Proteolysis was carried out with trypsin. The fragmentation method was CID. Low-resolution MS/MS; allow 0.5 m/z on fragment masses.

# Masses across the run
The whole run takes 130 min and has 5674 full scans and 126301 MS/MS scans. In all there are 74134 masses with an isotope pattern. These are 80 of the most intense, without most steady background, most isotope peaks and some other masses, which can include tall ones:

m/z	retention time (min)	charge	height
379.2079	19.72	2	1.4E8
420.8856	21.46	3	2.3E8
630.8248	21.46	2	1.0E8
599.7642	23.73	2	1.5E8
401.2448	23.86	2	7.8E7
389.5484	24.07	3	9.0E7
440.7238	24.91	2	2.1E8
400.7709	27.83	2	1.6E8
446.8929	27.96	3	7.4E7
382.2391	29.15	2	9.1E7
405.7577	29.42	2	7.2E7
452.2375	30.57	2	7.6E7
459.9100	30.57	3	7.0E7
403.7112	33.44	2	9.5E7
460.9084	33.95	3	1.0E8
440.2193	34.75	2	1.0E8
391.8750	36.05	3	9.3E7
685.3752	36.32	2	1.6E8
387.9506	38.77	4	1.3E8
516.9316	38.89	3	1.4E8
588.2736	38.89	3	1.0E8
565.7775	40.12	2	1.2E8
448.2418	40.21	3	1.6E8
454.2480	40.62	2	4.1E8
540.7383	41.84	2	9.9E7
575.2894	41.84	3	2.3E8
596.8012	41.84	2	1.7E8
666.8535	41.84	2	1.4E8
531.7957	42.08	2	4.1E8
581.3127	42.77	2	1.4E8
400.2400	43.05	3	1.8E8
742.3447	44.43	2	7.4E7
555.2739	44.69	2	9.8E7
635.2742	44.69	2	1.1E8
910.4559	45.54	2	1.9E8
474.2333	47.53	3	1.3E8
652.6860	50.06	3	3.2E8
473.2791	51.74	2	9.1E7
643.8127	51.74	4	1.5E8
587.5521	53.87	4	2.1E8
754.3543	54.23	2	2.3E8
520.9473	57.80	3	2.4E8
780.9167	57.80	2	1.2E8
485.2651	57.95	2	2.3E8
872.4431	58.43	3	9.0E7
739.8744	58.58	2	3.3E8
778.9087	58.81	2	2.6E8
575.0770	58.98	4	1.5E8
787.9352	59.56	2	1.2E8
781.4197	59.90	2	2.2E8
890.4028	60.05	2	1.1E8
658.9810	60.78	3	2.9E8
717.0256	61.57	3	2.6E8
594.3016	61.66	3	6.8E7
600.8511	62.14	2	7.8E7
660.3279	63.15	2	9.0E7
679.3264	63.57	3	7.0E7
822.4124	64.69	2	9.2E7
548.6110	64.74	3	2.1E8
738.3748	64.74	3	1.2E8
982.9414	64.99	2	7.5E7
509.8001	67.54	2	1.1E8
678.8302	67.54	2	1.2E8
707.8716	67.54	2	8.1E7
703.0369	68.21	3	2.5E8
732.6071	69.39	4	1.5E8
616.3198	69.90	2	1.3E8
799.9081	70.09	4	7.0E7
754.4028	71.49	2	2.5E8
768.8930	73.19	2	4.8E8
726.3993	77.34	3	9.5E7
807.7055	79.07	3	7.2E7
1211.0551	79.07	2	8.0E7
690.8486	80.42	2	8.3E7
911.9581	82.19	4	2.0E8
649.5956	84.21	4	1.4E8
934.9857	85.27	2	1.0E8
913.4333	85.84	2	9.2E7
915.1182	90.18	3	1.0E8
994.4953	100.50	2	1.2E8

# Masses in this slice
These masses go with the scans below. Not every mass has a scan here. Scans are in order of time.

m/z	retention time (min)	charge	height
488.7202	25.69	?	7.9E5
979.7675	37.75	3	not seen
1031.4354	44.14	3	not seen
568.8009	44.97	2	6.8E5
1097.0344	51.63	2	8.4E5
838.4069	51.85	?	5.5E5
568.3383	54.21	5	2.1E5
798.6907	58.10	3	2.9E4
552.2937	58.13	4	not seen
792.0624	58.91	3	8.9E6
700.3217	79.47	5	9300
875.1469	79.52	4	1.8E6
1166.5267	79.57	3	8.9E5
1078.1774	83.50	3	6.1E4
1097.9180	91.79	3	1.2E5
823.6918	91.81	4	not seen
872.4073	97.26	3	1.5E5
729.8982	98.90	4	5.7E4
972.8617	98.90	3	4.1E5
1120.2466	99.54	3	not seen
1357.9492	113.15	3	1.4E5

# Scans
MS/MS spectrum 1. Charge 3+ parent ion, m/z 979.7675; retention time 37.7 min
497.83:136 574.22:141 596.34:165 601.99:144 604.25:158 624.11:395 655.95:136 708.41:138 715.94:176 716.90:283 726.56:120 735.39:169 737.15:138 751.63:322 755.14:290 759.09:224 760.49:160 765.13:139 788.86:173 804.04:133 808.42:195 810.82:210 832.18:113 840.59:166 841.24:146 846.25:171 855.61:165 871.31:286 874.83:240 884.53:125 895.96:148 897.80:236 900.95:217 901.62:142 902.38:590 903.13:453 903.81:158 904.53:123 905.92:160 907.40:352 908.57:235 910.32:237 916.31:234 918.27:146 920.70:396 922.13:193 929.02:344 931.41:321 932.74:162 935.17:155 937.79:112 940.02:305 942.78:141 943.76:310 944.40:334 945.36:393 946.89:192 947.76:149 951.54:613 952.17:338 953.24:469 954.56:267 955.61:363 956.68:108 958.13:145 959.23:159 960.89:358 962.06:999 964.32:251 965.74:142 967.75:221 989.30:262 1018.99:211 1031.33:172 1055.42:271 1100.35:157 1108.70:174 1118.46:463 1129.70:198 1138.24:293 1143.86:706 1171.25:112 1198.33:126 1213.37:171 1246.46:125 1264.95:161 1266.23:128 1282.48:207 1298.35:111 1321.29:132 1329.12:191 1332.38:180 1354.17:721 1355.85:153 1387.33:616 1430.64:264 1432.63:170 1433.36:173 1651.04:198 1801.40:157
Candidate: ETPWHGQ(deam)GQDQGQGPSQESAAEQGAVEK
Match confidence: 30%
Also possible: ETPWHGQGQ(deam)DQGQGPSQESAAEQGAVEK (30%); ETPWHGQGQDQ(deam)GQGPSQESAAEQGAVEK (15%); ETPWHGQGQDQGQ(deam)GPSQESAAEQGAVEK (10%); other (15%)
Same sequence; the site is what is uncertain.
Fragment annotation for the leading candidate: 708.41 is b6, 715.94 is y14++, 760.49 is y7, 808.42 is y16++, 846.25 is b16++, 884.53 is y9-H2O, 900.95 is y18++, 902.38 is y9, 903.13 is y26+++, 910.32 is b17++, 989.30 is y10, 1118.46 is y11, 1143.86 is y23++, 1246.46 is y12 or b24++, 1354.17 is y26++, 1387.33 is b27-H2O++, 1430.64 is y14, 1432.63 is b13-H2O

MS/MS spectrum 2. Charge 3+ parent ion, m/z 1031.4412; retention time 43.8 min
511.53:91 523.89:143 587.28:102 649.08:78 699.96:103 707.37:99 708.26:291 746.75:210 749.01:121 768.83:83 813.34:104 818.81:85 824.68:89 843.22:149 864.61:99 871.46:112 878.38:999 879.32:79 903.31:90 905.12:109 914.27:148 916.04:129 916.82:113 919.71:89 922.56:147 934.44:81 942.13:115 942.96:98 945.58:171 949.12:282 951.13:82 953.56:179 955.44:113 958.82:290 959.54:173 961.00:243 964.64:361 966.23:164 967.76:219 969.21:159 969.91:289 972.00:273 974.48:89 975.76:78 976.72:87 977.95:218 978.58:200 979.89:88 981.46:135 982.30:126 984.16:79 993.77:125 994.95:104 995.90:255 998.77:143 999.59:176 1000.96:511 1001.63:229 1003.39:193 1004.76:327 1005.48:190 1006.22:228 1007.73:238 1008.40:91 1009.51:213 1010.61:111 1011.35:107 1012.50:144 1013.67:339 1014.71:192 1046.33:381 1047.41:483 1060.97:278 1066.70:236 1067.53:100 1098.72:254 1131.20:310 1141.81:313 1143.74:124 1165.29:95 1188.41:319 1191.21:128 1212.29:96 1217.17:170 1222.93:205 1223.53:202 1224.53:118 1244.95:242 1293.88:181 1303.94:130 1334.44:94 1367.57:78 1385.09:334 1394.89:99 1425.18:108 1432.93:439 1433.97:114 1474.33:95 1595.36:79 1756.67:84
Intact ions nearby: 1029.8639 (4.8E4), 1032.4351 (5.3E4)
Candidate: QVC(cam)TDINEC(cam)ETGQHN(deam)C(cam)VPNSVC(cam)VNTR
Match confidence: 25%
Also possible: QVC(cam)TDINEC(cam)ETGQ(deam)HNC(cam)VPNSVC(cam)VNTR (25%); QVC(cam)TDIN(deam)EC(cam)ETGQHNC(cam)VPNSVC(cam)VNTR (10%); QVC(cam)TDINEC(cam)ETGQHNC(cam)VPNSVC(cam)VNTR as its M+1 isotope (10%); other (30%)
Fragment annotation for the leading candidate: 523.89 is y9++, 649.08 is y5, 813.34 is b7-H2O, 922.56 is y16++, 974.48 is b16++, 1046.33 is y9, 1131.20 is y19++, 1188.41 is y20++, 1244.95 is y21++, 1432.93 is y24++

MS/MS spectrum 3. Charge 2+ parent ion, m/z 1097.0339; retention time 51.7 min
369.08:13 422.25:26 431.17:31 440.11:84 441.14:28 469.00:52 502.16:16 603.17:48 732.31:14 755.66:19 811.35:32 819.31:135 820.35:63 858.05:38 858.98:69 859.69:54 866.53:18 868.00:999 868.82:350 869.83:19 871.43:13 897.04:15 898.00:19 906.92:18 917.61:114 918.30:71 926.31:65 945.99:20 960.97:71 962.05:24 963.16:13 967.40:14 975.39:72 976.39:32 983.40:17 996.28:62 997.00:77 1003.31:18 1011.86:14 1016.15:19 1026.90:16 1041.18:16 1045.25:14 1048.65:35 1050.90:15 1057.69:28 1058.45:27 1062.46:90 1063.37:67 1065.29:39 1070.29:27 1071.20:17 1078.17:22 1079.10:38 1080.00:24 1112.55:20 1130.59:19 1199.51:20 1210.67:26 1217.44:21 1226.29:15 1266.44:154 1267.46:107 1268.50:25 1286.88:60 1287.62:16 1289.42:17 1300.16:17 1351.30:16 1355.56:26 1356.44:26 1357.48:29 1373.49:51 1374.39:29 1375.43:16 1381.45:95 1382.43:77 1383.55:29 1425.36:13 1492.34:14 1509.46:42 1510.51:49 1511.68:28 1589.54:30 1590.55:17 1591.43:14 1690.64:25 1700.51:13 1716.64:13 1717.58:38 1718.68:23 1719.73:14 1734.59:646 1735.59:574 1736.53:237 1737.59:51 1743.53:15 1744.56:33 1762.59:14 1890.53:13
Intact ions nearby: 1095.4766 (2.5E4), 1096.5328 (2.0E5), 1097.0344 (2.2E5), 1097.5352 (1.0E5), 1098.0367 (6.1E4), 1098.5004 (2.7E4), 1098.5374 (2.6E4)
Candidate: SLASVPQQN(deam)GFSGVSETAGAQR as its M+1 isotope
Match confidence: 90%
Fragment annotation: 431.17 is y4, 440.11 is b5-H2O, 502.16 is y5, 603.17 is y6, 811.35 is b8, 819.31 is y8, 820.35 is y8 isotope, 868.00 is y17++, 917.61 is y18++, 918.30 is y9, 926.31 is b9, 960.97 is y19++, 975.39 is y10, 976.39 is y10 isotope, 996.28 is y20++, 1062.46 is y11, 1063.37 is y11 isotope, 1217.44 is b12, 1266.44 is y13, 1267.46 is y13 isotope, 1355.56 is b14-H2O, 1356.44 is b14-NH3, 1373.49 is b14, 1374.39 is b14 isotope, 1381.45 is y14, 1382.43 is y14 isotope, 1509.46 is y15, 1510.51 is y15 isotope, 1589.54 is b16, 1590.55 is b16 isotope, 1690.64 is b17, 1717.58 is y17-NH3, 1718.68 is y17-NH3 isotope, 1734.59 is y17, 1735.59 is y17 isotope

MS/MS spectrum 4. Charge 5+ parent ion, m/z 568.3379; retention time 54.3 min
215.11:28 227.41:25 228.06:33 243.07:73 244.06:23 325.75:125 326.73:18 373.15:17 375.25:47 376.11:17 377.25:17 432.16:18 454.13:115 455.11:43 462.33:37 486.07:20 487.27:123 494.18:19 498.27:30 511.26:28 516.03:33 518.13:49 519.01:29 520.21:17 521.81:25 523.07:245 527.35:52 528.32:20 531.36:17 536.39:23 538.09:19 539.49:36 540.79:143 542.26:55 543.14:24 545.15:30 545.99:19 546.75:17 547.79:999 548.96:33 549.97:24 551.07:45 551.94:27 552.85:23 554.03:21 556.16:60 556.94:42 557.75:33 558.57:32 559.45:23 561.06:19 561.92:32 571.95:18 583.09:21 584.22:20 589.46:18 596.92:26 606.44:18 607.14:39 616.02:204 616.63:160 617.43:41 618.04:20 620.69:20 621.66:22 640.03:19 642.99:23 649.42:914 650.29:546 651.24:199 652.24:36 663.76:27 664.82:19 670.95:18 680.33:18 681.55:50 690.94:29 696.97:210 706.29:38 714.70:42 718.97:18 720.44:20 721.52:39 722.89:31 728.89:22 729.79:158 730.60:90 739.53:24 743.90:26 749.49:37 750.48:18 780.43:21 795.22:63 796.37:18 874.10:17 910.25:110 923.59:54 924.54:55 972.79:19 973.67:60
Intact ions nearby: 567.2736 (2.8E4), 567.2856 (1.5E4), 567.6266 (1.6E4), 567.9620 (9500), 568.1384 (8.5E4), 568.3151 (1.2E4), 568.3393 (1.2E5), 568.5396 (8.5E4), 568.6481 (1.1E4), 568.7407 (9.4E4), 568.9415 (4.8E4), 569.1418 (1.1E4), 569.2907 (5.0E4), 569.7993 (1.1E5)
Candidate: IEPPPKVPEPPKKPVPEEVVPVPIPK as its M+1 isotope
Match confidence: 95%
Fragment annotation: 243.07 is b2, 325.75 is y6++, 454.13 is y4, 455.11 is y4 isotope, 696.97 is b19+++, 729.79 is b20+++, 749.49 is y7, 750.48 is y7 isotope

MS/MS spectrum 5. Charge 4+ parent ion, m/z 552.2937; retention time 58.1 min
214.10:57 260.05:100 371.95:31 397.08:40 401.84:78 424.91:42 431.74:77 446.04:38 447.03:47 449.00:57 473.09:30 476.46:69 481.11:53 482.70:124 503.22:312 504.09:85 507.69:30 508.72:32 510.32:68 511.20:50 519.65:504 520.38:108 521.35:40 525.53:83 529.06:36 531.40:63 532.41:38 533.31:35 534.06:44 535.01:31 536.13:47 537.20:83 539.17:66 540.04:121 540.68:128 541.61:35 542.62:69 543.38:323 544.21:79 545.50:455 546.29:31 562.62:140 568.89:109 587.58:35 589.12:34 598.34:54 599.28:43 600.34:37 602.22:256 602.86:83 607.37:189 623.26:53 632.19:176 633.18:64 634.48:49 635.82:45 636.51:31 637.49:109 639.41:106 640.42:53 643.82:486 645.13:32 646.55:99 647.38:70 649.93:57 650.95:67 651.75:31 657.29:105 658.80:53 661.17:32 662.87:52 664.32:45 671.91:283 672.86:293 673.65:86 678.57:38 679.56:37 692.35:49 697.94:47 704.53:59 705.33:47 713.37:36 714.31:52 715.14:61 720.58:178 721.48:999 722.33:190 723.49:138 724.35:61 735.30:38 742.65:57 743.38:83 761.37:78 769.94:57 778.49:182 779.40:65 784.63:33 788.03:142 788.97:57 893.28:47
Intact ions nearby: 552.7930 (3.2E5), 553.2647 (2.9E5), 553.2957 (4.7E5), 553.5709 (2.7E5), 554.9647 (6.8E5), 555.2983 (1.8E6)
Candidate: IHAPLFSHISGIATEEGADLK
Match confidence: 99%
Fragment annotation: 260.05 is y2, 503.22 is y5, 504.09 is y5 isotope, 543.38 is b10-H2O++ or y11-H2O++, 568.89 is b16+++, 632.19 is y6, 633.18 is y6 isotope, 637.49 is b12++, 672.86 is b13++, 743.38 is y7-H2O, 761.37 is y7, 788.03 is b15++

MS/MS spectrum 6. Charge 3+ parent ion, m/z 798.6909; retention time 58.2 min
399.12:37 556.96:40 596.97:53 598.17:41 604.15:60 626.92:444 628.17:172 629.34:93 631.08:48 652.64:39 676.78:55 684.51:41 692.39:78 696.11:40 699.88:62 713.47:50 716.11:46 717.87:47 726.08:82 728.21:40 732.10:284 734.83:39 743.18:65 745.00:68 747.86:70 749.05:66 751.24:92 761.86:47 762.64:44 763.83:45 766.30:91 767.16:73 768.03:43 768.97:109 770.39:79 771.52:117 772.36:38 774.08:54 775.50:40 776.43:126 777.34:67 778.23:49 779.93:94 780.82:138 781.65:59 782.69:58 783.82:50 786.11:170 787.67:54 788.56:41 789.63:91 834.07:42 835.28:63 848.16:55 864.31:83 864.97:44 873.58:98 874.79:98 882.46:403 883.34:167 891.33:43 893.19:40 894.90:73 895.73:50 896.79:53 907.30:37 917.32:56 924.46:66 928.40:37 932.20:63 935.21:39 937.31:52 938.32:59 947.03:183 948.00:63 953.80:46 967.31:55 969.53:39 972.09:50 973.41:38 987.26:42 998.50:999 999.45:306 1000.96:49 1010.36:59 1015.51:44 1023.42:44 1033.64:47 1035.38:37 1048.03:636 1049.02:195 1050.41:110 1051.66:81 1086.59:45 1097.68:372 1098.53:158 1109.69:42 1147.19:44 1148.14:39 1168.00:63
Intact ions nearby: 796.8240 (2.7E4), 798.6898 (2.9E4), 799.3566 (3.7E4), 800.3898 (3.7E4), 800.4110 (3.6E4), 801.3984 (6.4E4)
Candidate: VTVVCEPEDYAGVAAEMHGSDSK
Match confidence: 85%
Also possible: other (15%)
Fragment annotation: 732.10 is y21+++, 882.46 is y17++, 947.03 is y18++, 998.50 is y19++, 1048.03 is y20++, 1097.68 is y21++

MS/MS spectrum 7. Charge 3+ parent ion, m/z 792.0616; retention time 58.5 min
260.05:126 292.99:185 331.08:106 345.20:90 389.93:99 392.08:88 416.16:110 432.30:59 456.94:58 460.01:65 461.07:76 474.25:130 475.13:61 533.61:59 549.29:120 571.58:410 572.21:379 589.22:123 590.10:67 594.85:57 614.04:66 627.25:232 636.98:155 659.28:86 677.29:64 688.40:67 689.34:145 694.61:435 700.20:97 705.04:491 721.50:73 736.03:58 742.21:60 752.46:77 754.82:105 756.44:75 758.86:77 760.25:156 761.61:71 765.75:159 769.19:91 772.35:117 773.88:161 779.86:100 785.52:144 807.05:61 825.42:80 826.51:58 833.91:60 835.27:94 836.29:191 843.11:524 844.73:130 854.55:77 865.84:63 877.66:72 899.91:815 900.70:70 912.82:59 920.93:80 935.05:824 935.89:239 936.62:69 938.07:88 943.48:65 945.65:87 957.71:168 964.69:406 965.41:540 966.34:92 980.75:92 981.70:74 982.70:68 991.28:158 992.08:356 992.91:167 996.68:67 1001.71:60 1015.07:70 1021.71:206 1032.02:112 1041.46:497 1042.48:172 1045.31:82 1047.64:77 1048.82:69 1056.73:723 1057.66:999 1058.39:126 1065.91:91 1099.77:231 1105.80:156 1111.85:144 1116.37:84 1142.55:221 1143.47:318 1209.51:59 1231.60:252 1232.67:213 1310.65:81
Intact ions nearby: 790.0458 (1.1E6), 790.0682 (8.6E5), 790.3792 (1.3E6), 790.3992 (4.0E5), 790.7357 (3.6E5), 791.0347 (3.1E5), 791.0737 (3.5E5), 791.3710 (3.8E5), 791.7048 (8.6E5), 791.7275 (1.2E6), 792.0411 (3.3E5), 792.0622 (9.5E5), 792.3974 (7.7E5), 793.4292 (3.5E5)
Candidate: YEVLALLYHEPPEDDKASQR as its M+1 isotope
Match confidence: 70%
Also possible: YEVLALLYHEPPEDDKASQ(deam)R (15%); other (15%)
Fragment annotation for the leading candidate: 292.99 is b2, 392.08 is b3, 461.07 is y4, 571.58 is y10++, 589.22 is y5, 689.34 is b6, 694.61 is y18+++, 705.04 is y12++, 835.27 is b14++, 843.11 is y14++, 899.91 is y15++, 935.05 is y16++, 965.41 is b8, 966.34 is b8 isotope, 1041.46 is y18++, 1045.31 is y9, 1105.80 is y19++, 1142.55 is y10, 1231.60 is b10, 1232.67 is b10 isotope, 1310.65 is b11-H2O

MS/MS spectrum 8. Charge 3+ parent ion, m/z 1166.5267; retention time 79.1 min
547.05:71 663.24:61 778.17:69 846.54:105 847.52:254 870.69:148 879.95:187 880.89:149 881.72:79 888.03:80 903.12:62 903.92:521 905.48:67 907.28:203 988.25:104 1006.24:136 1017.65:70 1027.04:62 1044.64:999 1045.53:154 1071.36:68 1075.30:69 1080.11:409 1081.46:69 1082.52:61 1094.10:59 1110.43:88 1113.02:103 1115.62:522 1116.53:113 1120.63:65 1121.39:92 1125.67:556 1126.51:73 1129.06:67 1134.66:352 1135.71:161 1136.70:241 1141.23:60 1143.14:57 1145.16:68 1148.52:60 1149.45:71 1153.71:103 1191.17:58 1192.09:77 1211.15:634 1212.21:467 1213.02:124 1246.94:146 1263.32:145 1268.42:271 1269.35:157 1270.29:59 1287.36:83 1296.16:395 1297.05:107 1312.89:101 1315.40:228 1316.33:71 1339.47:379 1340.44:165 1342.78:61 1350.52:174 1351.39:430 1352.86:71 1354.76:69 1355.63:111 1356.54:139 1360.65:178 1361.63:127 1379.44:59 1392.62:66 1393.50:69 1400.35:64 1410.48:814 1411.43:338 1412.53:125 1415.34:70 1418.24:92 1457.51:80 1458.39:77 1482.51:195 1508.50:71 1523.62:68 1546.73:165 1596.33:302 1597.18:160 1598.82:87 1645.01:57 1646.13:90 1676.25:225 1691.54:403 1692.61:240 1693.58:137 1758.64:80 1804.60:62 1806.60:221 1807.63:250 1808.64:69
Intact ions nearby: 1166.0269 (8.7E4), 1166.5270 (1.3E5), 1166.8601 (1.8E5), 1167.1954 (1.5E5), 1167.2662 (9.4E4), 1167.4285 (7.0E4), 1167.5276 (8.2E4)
Candidate: AHC(cam)LSEVEHDTMPADLPAIAADFVEDQEVC(cam)K
Match confidence: 99%
Fragment annotation: 663.24 is y5, 778.17 is y6, 846.54 is y15++, 847.52 is b15++, 903.12 is y16++, 903.92 is b16++, 907.28 is y7, 1006.24 is y8 or y27+++, 1044.64 is y19++ or b19++, 1080.11 is b20++, 1110.43 is y20++, 1115.62 is b21++, 1246.94 is b23++, 1268.42 is y10, 1269.35 is y10 isotope, 1296.16 is b24++, 1339.47 is y11, 1340.44 is y11 isotope, 1351.39 is y24++, 1360.65 is b25++, 1393.50 is y12-NH3, 1410.48 is y12 or b12, 1418.24 is b26++, 1482.51 is b27++, 1508.50 is y27++, 1523.62 is y13, 1546.73 is b28++, 1596.33 is b29++, 1676.25 is b30++, 1691.54 is y15, 1692.61 is y15 isotope, 1806.60 is b16, 1807.63 is b16 isotope

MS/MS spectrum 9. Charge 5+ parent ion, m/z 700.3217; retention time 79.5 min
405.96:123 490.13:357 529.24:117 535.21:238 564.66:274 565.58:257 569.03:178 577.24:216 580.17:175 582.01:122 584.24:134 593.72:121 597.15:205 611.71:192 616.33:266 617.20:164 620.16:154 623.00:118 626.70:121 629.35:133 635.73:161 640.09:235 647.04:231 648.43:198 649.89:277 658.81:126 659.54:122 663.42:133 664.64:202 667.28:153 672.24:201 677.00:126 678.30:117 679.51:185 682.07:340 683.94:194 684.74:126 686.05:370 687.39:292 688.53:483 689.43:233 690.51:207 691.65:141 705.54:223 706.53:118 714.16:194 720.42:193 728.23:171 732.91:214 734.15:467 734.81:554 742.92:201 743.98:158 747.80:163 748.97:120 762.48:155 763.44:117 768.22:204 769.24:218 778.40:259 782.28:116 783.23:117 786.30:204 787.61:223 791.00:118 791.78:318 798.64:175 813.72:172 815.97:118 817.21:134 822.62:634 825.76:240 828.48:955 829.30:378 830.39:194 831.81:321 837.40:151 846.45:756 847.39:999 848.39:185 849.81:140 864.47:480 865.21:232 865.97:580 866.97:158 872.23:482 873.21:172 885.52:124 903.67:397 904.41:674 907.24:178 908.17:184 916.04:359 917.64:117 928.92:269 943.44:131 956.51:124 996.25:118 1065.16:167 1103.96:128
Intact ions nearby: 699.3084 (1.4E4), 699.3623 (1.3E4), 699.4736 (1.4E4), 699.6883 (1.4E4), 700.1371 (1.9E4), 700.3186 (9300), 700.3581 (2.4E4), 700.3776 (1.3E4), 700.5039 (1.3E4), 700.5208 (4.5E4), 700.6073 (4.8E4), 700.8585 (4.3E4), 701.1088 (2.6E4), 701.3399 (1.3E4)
Same neutral mass as scan 8, at another charge and at about the same time. Shared peaks include scan 8's b15++, y5, y6, y7 and y15++.
Candidate: AHC(cam)LSEVEHDTMPADLPAIAADFVEDQEVC(cam)K
Match confidence: 99%
Fragment annotation: 535.21 is y4, 663.42 is y5, 778.40 is y6, 846.45 is y15++, 847.39 is b15++, 864.47 is b24+++, 907.24 is y7, 996.25 is y18++

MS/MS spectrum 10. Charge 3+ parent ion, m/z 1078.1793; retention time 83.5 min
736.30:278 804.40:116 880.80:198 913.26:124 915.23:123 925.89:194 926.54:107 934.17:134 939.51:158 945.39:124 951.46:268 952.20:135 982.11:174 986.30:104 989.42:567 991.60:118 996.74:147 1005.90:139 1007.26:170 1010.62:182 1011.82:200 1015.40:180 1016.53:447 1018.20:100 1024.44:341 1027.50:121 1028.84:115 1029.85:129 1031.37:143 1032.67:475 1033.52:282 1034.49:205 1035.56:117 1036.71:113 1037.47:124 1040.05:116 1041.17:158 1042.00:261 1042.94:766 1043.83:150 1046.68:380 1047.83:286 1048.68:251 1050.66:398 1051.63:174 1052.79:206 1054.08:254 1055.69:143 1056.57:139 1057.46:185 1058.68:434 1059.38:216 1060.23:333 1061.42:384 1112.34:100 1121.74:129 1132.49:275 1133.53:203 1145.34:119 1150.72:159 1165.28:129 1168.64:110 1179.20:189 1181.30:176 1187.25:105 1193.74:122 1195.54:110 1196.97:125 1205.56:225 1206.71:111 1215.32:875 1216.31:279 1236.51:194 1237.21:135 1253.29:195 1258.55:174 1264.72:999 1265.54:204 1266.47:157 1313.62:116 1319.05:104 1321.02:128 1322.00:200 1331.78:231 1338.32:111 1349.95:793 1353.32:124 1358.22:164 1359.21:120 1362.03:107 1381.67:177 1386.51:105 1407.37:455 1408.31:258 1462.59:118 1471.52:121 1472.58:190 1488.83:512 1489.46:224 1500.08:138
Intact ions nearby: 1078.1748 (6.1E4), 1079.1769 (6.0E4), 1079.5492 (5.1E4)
Candidate: unassigned

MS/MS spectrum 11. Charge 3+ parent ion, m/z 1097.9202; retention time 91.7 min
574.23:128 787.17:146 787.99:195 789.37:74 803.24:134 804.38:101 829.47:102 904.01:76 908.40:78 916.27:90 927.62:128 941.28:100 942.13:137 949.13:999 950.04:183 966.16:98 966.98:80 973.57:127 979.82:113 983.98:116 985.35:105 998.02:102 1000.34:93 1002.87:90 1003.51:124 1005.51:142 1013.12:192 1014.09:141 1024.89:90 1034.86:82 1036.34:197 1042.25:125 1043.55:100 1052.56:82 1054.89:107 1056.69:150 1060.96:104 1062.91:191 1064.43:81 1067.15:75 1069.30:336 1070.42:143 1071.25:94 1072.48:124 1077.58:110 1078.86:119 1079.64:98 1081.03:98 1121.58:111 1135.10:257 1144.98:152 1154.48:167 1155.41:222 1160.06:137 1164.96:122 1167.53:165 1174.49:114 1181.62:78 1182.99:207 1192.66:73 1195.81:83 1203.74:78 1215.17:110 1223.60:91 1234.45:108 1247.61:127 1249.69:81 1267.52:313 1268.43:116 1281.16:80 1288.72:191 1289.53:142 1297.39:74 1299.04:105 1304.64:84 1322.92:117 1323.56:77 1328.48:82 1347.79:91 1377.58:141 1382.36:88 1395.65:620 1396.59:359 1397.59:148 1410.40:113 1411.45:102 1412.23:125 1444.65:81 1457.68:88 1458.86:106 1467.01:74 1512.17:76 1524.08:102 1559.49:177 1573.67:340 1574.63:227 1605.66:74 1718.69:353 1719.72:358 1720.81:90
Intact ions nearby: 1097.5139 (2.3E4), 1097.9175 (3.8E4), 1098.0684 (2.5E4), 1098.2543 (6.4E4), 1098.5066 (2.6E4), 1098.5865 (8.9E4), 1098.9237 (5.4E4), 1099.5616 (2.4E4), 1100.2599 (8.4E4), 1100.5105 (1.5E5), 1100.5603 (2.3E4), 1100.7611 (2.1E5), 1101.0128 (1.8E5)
Candidate: VAEEVADGGVGGILQPLIPLESGSSLTQTLNAR
Match confidence: 90%
Fragment annotation: 574.23 is y5, 803.24 is y7 or b17++, 908.40 is b19++, 916.27 is y8, 949.13 is y18++, 1003.51 is y9, 1013.12 is y19++, 1069.30 is y20++, 1072.48 is y10-H2O, 1144.98 is b24++, 1154.48 is b13, 1182.99 is y23++, 1234.45 is y12, 1267.52 is b14, 1268.43 is b14 isotope, 1377.58 is b15-H2O, 1395.65 is b15, 1396.59 is b15 isotope, 1410.40 is b29++, 1467.01 is b30++, 1559.49 is b32++, 1573.67 is y15, 1574.63 is y15 isotope, 1605.66 is b17, 1718.69 is b18, 1719.72 is b18 isotope

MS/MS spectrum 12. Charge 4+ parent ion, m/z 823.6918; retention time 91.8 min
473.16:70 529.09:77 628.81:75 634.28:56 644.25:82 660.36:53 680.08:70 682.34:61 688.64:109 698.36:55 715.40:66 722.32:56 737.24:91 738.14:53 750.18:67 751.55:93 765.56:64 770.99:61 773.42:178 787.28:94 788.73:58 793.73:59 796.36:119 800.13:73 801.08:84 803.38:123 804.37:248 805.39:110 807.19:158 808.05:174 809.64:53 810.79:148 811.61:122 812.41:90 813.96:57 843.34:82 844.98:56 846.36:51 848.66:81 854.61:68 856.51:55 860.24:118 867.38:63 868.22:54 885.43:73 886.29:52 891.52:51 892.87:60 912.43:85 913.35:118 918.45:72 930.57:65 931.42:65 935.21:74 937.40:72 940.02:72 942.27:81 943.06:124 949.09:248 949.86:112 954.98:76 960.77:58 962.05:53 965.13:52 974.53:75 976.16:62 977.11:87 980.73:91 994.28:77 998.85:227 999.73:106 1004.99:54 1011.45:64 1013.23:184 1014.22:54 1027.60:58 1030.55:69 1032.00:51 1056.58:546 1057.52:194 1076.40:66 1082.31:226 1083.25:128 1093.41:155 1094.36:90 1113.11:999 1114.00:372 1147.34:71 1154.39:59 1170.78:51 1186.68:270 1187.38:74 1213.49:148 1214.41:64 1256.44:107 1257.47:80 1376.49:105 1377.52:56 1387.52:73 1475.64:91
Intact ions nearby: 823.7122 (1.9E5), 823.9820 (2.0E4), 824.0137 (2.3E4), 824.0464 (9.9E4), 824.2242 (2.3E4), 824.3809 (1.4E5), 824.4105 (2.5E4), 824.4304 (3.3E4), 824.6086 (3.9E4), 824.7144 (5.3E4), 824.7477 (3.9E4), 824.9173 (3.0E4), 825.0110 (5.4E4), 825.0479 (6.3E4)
Candidate: VAEEVADGGVGGILQPLIPLESGSSLTQTLNAR
Match confidence: 90%
Fragment annotation: 473.16 is y4, 803.38 is y7 or b17++, 860.24 is b18++, 949.09 is y18++, 1013.23 is y19++

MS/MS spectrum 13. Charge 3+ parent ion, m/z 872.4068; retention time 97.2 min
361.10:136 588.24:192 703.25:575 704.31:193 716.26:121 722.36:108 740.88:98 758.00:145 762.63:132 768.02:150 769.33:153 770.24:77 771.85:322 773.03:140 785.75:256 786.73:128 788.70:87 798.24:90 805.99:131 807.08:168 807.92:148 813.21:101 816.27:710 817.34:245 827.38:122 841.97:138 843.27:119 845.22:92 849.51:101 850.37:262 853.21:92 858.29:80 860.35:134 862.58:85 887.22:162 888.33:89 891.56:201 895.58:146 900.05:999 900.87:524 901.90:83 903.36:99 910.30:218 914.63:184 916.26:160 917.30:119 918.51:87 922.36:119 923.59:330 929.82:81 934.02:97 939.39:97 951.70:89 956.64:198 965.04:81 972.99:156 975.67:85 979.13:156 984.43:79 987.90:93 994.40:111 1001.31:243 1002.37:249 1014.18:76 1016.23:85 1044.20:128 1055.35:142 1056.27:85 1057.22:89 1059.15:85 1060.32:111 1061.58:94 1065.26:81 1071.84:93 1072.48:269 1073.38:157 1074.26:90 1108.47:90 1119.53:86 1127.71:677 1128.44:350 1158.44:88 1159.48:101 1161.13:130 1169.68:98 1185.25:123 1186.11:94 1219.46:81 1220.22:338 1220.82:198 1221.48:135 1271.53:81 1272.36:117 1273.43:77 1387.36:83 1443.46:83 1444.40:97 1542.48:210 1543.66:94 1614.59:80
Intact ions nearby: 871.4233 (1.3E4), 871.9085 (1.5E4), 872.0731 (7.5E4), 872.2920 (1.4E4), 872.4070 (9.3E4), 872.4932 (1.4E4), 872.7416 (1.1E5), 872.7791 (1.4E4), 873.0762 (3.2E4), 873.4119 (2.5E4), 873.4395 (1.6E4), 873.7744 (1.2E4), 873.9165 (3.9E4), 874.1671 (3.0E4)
Candidate: IYDDDFFQNLDGVANALDNIDAR as its M+1 isotope
Match confidence: 90%
Fragment annotation: 361.10 is y3, 588.24 is y5, 703.25 is y6, 704.31 is y6 isotope, 722.36 is b12++, 769.33 is b6, 770.24 is b6 isotope, 771.85 is b13++, 785.75 is y15++, 798.24 is y7-H2O or b14-H2O++, 816.27 is y7, 817.34 is y7 isotope, 887.22 is y8, 888.33 is y8 isotope, 900.05 is b16++, 916.26 is b7, 917.30 is b7 isotope, 923.59 is y17++, 956.64 is b17++, 984.43 is y9-NH3, 1001.31 is y9, 1014.18 is b18++, 1044.20 is b8, 1055.35 is y10-NH3, 1056.27 is y10-NH3 isotope, 1072.48 is y10, 1073.38 is y10 isotope, 1127.71 is b20++, 1158.44 is b9, 1169.68 is y21++, 1185.25 is b21++, 1220.22 is b22++, 1271.53 is b10, 1443.46 is b12, 1542.48 is b13, 1543.66 is b13 isotope

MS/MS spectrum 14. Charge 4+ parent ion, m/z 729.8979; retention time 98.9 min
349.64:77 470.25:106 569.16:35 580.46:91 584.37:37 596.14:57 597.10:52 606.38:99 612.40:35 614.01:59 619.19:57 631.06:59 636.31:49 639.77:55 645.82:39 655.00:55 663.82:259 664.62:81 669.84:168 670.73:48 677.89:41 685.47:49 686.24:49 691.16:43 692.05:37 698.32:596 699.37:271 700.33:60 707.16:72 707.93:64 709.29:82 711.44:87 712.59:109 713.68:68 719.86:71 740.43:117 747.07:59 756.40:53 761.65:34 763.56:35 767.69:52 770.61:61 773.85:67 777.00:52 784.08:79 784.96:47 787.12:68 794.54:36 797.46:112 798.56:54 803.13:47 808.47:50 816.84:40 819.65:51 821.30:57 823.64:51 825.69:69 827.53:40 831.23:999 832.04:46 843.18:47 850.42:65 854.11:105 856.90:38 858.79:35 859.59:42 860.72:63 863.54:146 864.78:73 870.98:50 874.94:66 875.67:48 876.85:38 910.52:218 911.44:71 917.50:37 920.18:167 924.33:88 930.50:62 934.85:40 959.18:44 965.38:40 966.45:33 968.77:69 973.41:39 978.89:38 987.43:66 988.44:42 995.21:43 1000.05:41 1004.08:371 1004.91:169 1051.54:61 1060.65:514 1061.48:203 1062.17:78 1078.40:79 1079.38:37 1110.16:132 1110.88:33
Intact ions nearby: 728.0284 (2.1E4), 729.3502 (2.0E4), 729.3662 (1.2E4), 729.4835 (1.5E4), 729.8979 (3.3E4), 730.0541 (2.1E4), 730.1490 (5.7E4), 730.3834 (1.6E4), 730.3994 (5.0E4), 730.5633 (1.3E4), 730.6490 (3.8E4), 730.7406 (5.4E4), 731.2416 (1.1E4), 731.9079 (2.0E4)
Candidate: FFLLC(cam)GLGGIISC(cam)GTTHTALVPLDLIK
Match confidence: 99%
Fragment annotation: 470.25 is y4-H2O, 698.32 is y6, 699.37 is y6 isotope, 711.44 is y13++, 797.46 is y7, 798.56 is y7 isotope, 831.23 is y24-H2O+++, 863.54 is y16++, 910.52 is y8, 911.44 is y8 isotope, 920.18 is y17++, 965.38 is b9, 1004.08 is b19++, 1060.65 is b20++, 1110.16 is b21++

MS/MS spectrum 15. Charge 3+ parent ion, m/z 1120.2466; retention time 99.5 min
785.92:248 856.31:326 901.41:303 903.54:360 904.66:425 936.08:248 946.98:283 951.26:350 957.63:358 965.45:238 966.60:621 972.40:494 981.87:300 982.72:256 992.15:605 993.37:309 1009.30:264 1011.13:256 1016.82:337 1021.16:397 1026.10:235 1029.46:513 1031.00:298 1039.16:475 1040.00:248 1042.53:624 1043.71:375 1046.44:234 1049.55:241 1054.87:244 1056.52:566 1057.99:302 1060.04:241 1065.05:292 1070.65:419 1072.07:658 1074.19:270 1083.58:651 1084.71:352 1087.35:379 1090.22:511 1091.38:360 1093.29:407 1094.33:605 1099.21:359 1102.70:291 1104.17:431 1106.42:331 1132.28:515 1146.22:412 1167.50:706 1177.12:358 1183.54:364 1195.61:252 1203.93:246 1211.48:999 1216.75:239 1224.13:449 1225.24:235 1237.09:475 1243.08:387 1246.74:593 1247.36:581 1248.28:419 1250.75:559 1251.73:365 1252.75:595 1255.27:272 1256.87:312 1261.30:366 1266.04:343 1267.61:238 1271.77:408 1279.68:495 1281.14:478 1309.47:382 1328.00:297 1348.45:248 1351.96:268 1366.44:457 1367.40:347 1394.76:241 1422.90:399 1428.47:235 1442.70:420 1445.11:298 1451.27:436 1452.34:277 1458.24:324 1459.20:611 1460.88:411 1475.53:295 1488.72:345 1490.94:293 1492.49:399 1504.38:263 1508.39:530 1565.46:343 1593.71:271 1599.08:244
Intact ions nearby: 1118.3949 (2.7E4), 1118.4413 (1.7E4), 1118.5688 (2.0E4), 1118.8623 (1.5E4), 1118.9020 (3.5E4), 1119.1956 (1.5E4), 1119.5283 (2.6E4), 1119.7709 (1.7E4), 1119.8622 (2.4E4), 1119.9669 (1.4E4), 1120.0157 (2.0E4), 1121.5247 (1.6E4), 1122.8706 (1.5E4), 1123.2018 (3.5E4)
Candidate: AAQKLGRPSLSSEVGVIIC(cam)DISNPASLDEMAK as its M+2 isotope
Match confidence: 30%
Also possible: other (70%)
Fragment annotation: 1016.82 is y19++, 1247.36 is b24++, 1394.76 is y26++

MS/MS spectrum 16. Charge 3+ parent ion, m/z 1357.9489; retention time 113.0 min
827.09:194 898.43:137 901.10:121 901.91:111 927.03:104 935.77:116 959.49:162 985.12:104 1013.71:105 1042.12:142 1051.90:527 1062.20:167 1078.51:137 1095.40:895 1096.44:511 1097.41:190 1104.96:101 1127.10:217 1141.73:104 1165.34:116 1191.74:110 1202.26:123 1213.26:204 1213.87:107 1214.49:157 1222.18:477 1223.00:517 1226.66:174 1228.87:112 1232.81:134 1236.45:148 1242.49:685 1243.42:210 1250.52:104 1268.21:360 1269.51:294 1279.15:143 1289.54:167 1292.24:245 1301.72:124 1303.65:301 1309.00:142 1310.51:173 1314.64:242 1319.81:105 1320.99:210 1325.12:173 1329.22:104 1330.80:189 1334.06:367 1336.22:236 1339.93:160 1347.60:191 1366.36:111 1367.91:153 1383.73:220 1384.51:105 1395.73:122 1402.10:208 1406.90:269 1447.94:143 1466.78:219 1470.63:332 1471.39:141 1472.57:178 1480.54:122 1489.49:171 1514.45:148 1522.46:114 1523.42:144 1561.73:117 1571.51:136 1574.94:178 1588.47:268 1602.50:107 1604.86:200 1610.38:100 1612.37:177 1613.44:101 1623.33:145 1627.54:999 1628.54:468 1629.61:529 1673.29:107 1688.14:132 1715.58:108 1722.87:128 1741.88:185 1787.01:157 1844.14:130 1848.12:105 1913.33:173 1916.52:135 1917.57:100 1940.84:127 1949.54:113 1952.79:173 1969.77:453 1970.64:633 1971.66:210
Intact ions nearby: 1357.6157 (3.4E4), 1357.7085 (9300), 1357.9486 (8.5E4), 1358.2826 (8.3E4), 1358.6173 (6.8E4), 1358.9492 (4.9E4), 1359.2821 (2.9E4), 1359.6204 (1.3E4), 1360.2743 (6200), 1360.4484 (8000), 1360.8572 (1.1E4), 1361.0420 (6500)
Candidate: SLGQNPTEAELQDMINEVDADGN(deam)GTIDFPEFLTMMAR as its M+1 isotope
Match confidence: 75%
Also possible: other (25%)
Fragment annotation: 898.43 is b9, 1051.90 is y19++, 1095.40 is y9, 1096.44 is y9 isotope, 1165.34 is y21++, 1222.18 is b23++, 1223.00 is y22++, 1242.49 is y10, 1243.42 is y10 isotope, 1250.52 is b24++ or b12-H2O, 1279.15 is y23++, 1402.10 is y25++, 1470.63 is y12, 1514.45 is b14, 1522.46 is y27++, 1571.51 is y13, 1627.54 is b15, 1913.33 is b35++, 1969.77 is b18, 1970.64 is b18 isotope

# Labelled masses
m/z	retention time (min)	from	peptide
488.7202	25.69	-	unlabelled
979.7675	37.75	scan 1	ETPWHGQ(deam)GQDQGQGPSQESAAEQGAVEK (site uncertain)
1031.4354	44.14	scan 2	QVC(cam)TDINEC(cam)ETGQHN(deam)C(cam)VPNSVC(cam)VNTR (only a guess)
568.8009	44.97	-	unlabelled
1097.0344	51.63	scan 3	SLASVPQQN(deam)GFSGVSETAGAQR as its M+1 isotope
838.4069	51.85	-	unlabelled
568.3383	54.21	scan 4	IEPPPKVPEPPKKPVPEEVVPVPIPK as its M+1 isotope
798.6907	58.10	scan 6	VTVVCEPEDYAGVAAEMHGSDSK
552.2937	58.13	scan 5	IHAPLFSHISGIATEEGADLK
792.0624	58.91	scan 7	YEVLALLYHEPPEDDKASQR as its M+1 isotope (modification uncertain)
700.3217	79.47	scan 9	AHC(cam)LSEVEHDTMPADLPAIAADFVEDQEVC(cam)K
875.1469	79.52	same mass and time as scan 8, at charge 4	AHC(cam)LSEVEHDTMPADLPAIAADFVEDQEVC(cam)K
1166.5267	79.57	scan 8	AHC(cam)LSEVEHDTMPADLPAIAADFVEDQEVC(cam)K
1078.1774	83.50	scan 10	unlabelled
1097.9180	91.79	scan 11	VAEEVADGGVGGILQPLIPLESGSSLTQTLNAR
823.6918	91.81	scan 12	VAEEVADGGVGGILQPLIPLESGSSLTQTLNAR
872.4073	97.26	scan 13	IYDDDFFQNLDGVANALDNIDAR as its M+1 isotope
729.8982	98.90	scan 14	FFLLC(cam)GLGGIISC(cam)GTTHTALVPLDLIK
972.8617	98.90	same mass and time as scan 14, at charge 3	FFLLC(cam)GLGGIISC(cam)GTTHTALVPLDLIK
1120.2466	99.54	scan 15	AAQKLGRPSLSSEVGVIIC(cam)DISNPASLDEMAK as its M+2 isotope (only a guess)
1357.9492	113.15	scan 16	SLGQNPTEAELQDMINEVDADGN(deam)GTIDFPEFLTMMAR as its M+1 isotope (uncertain)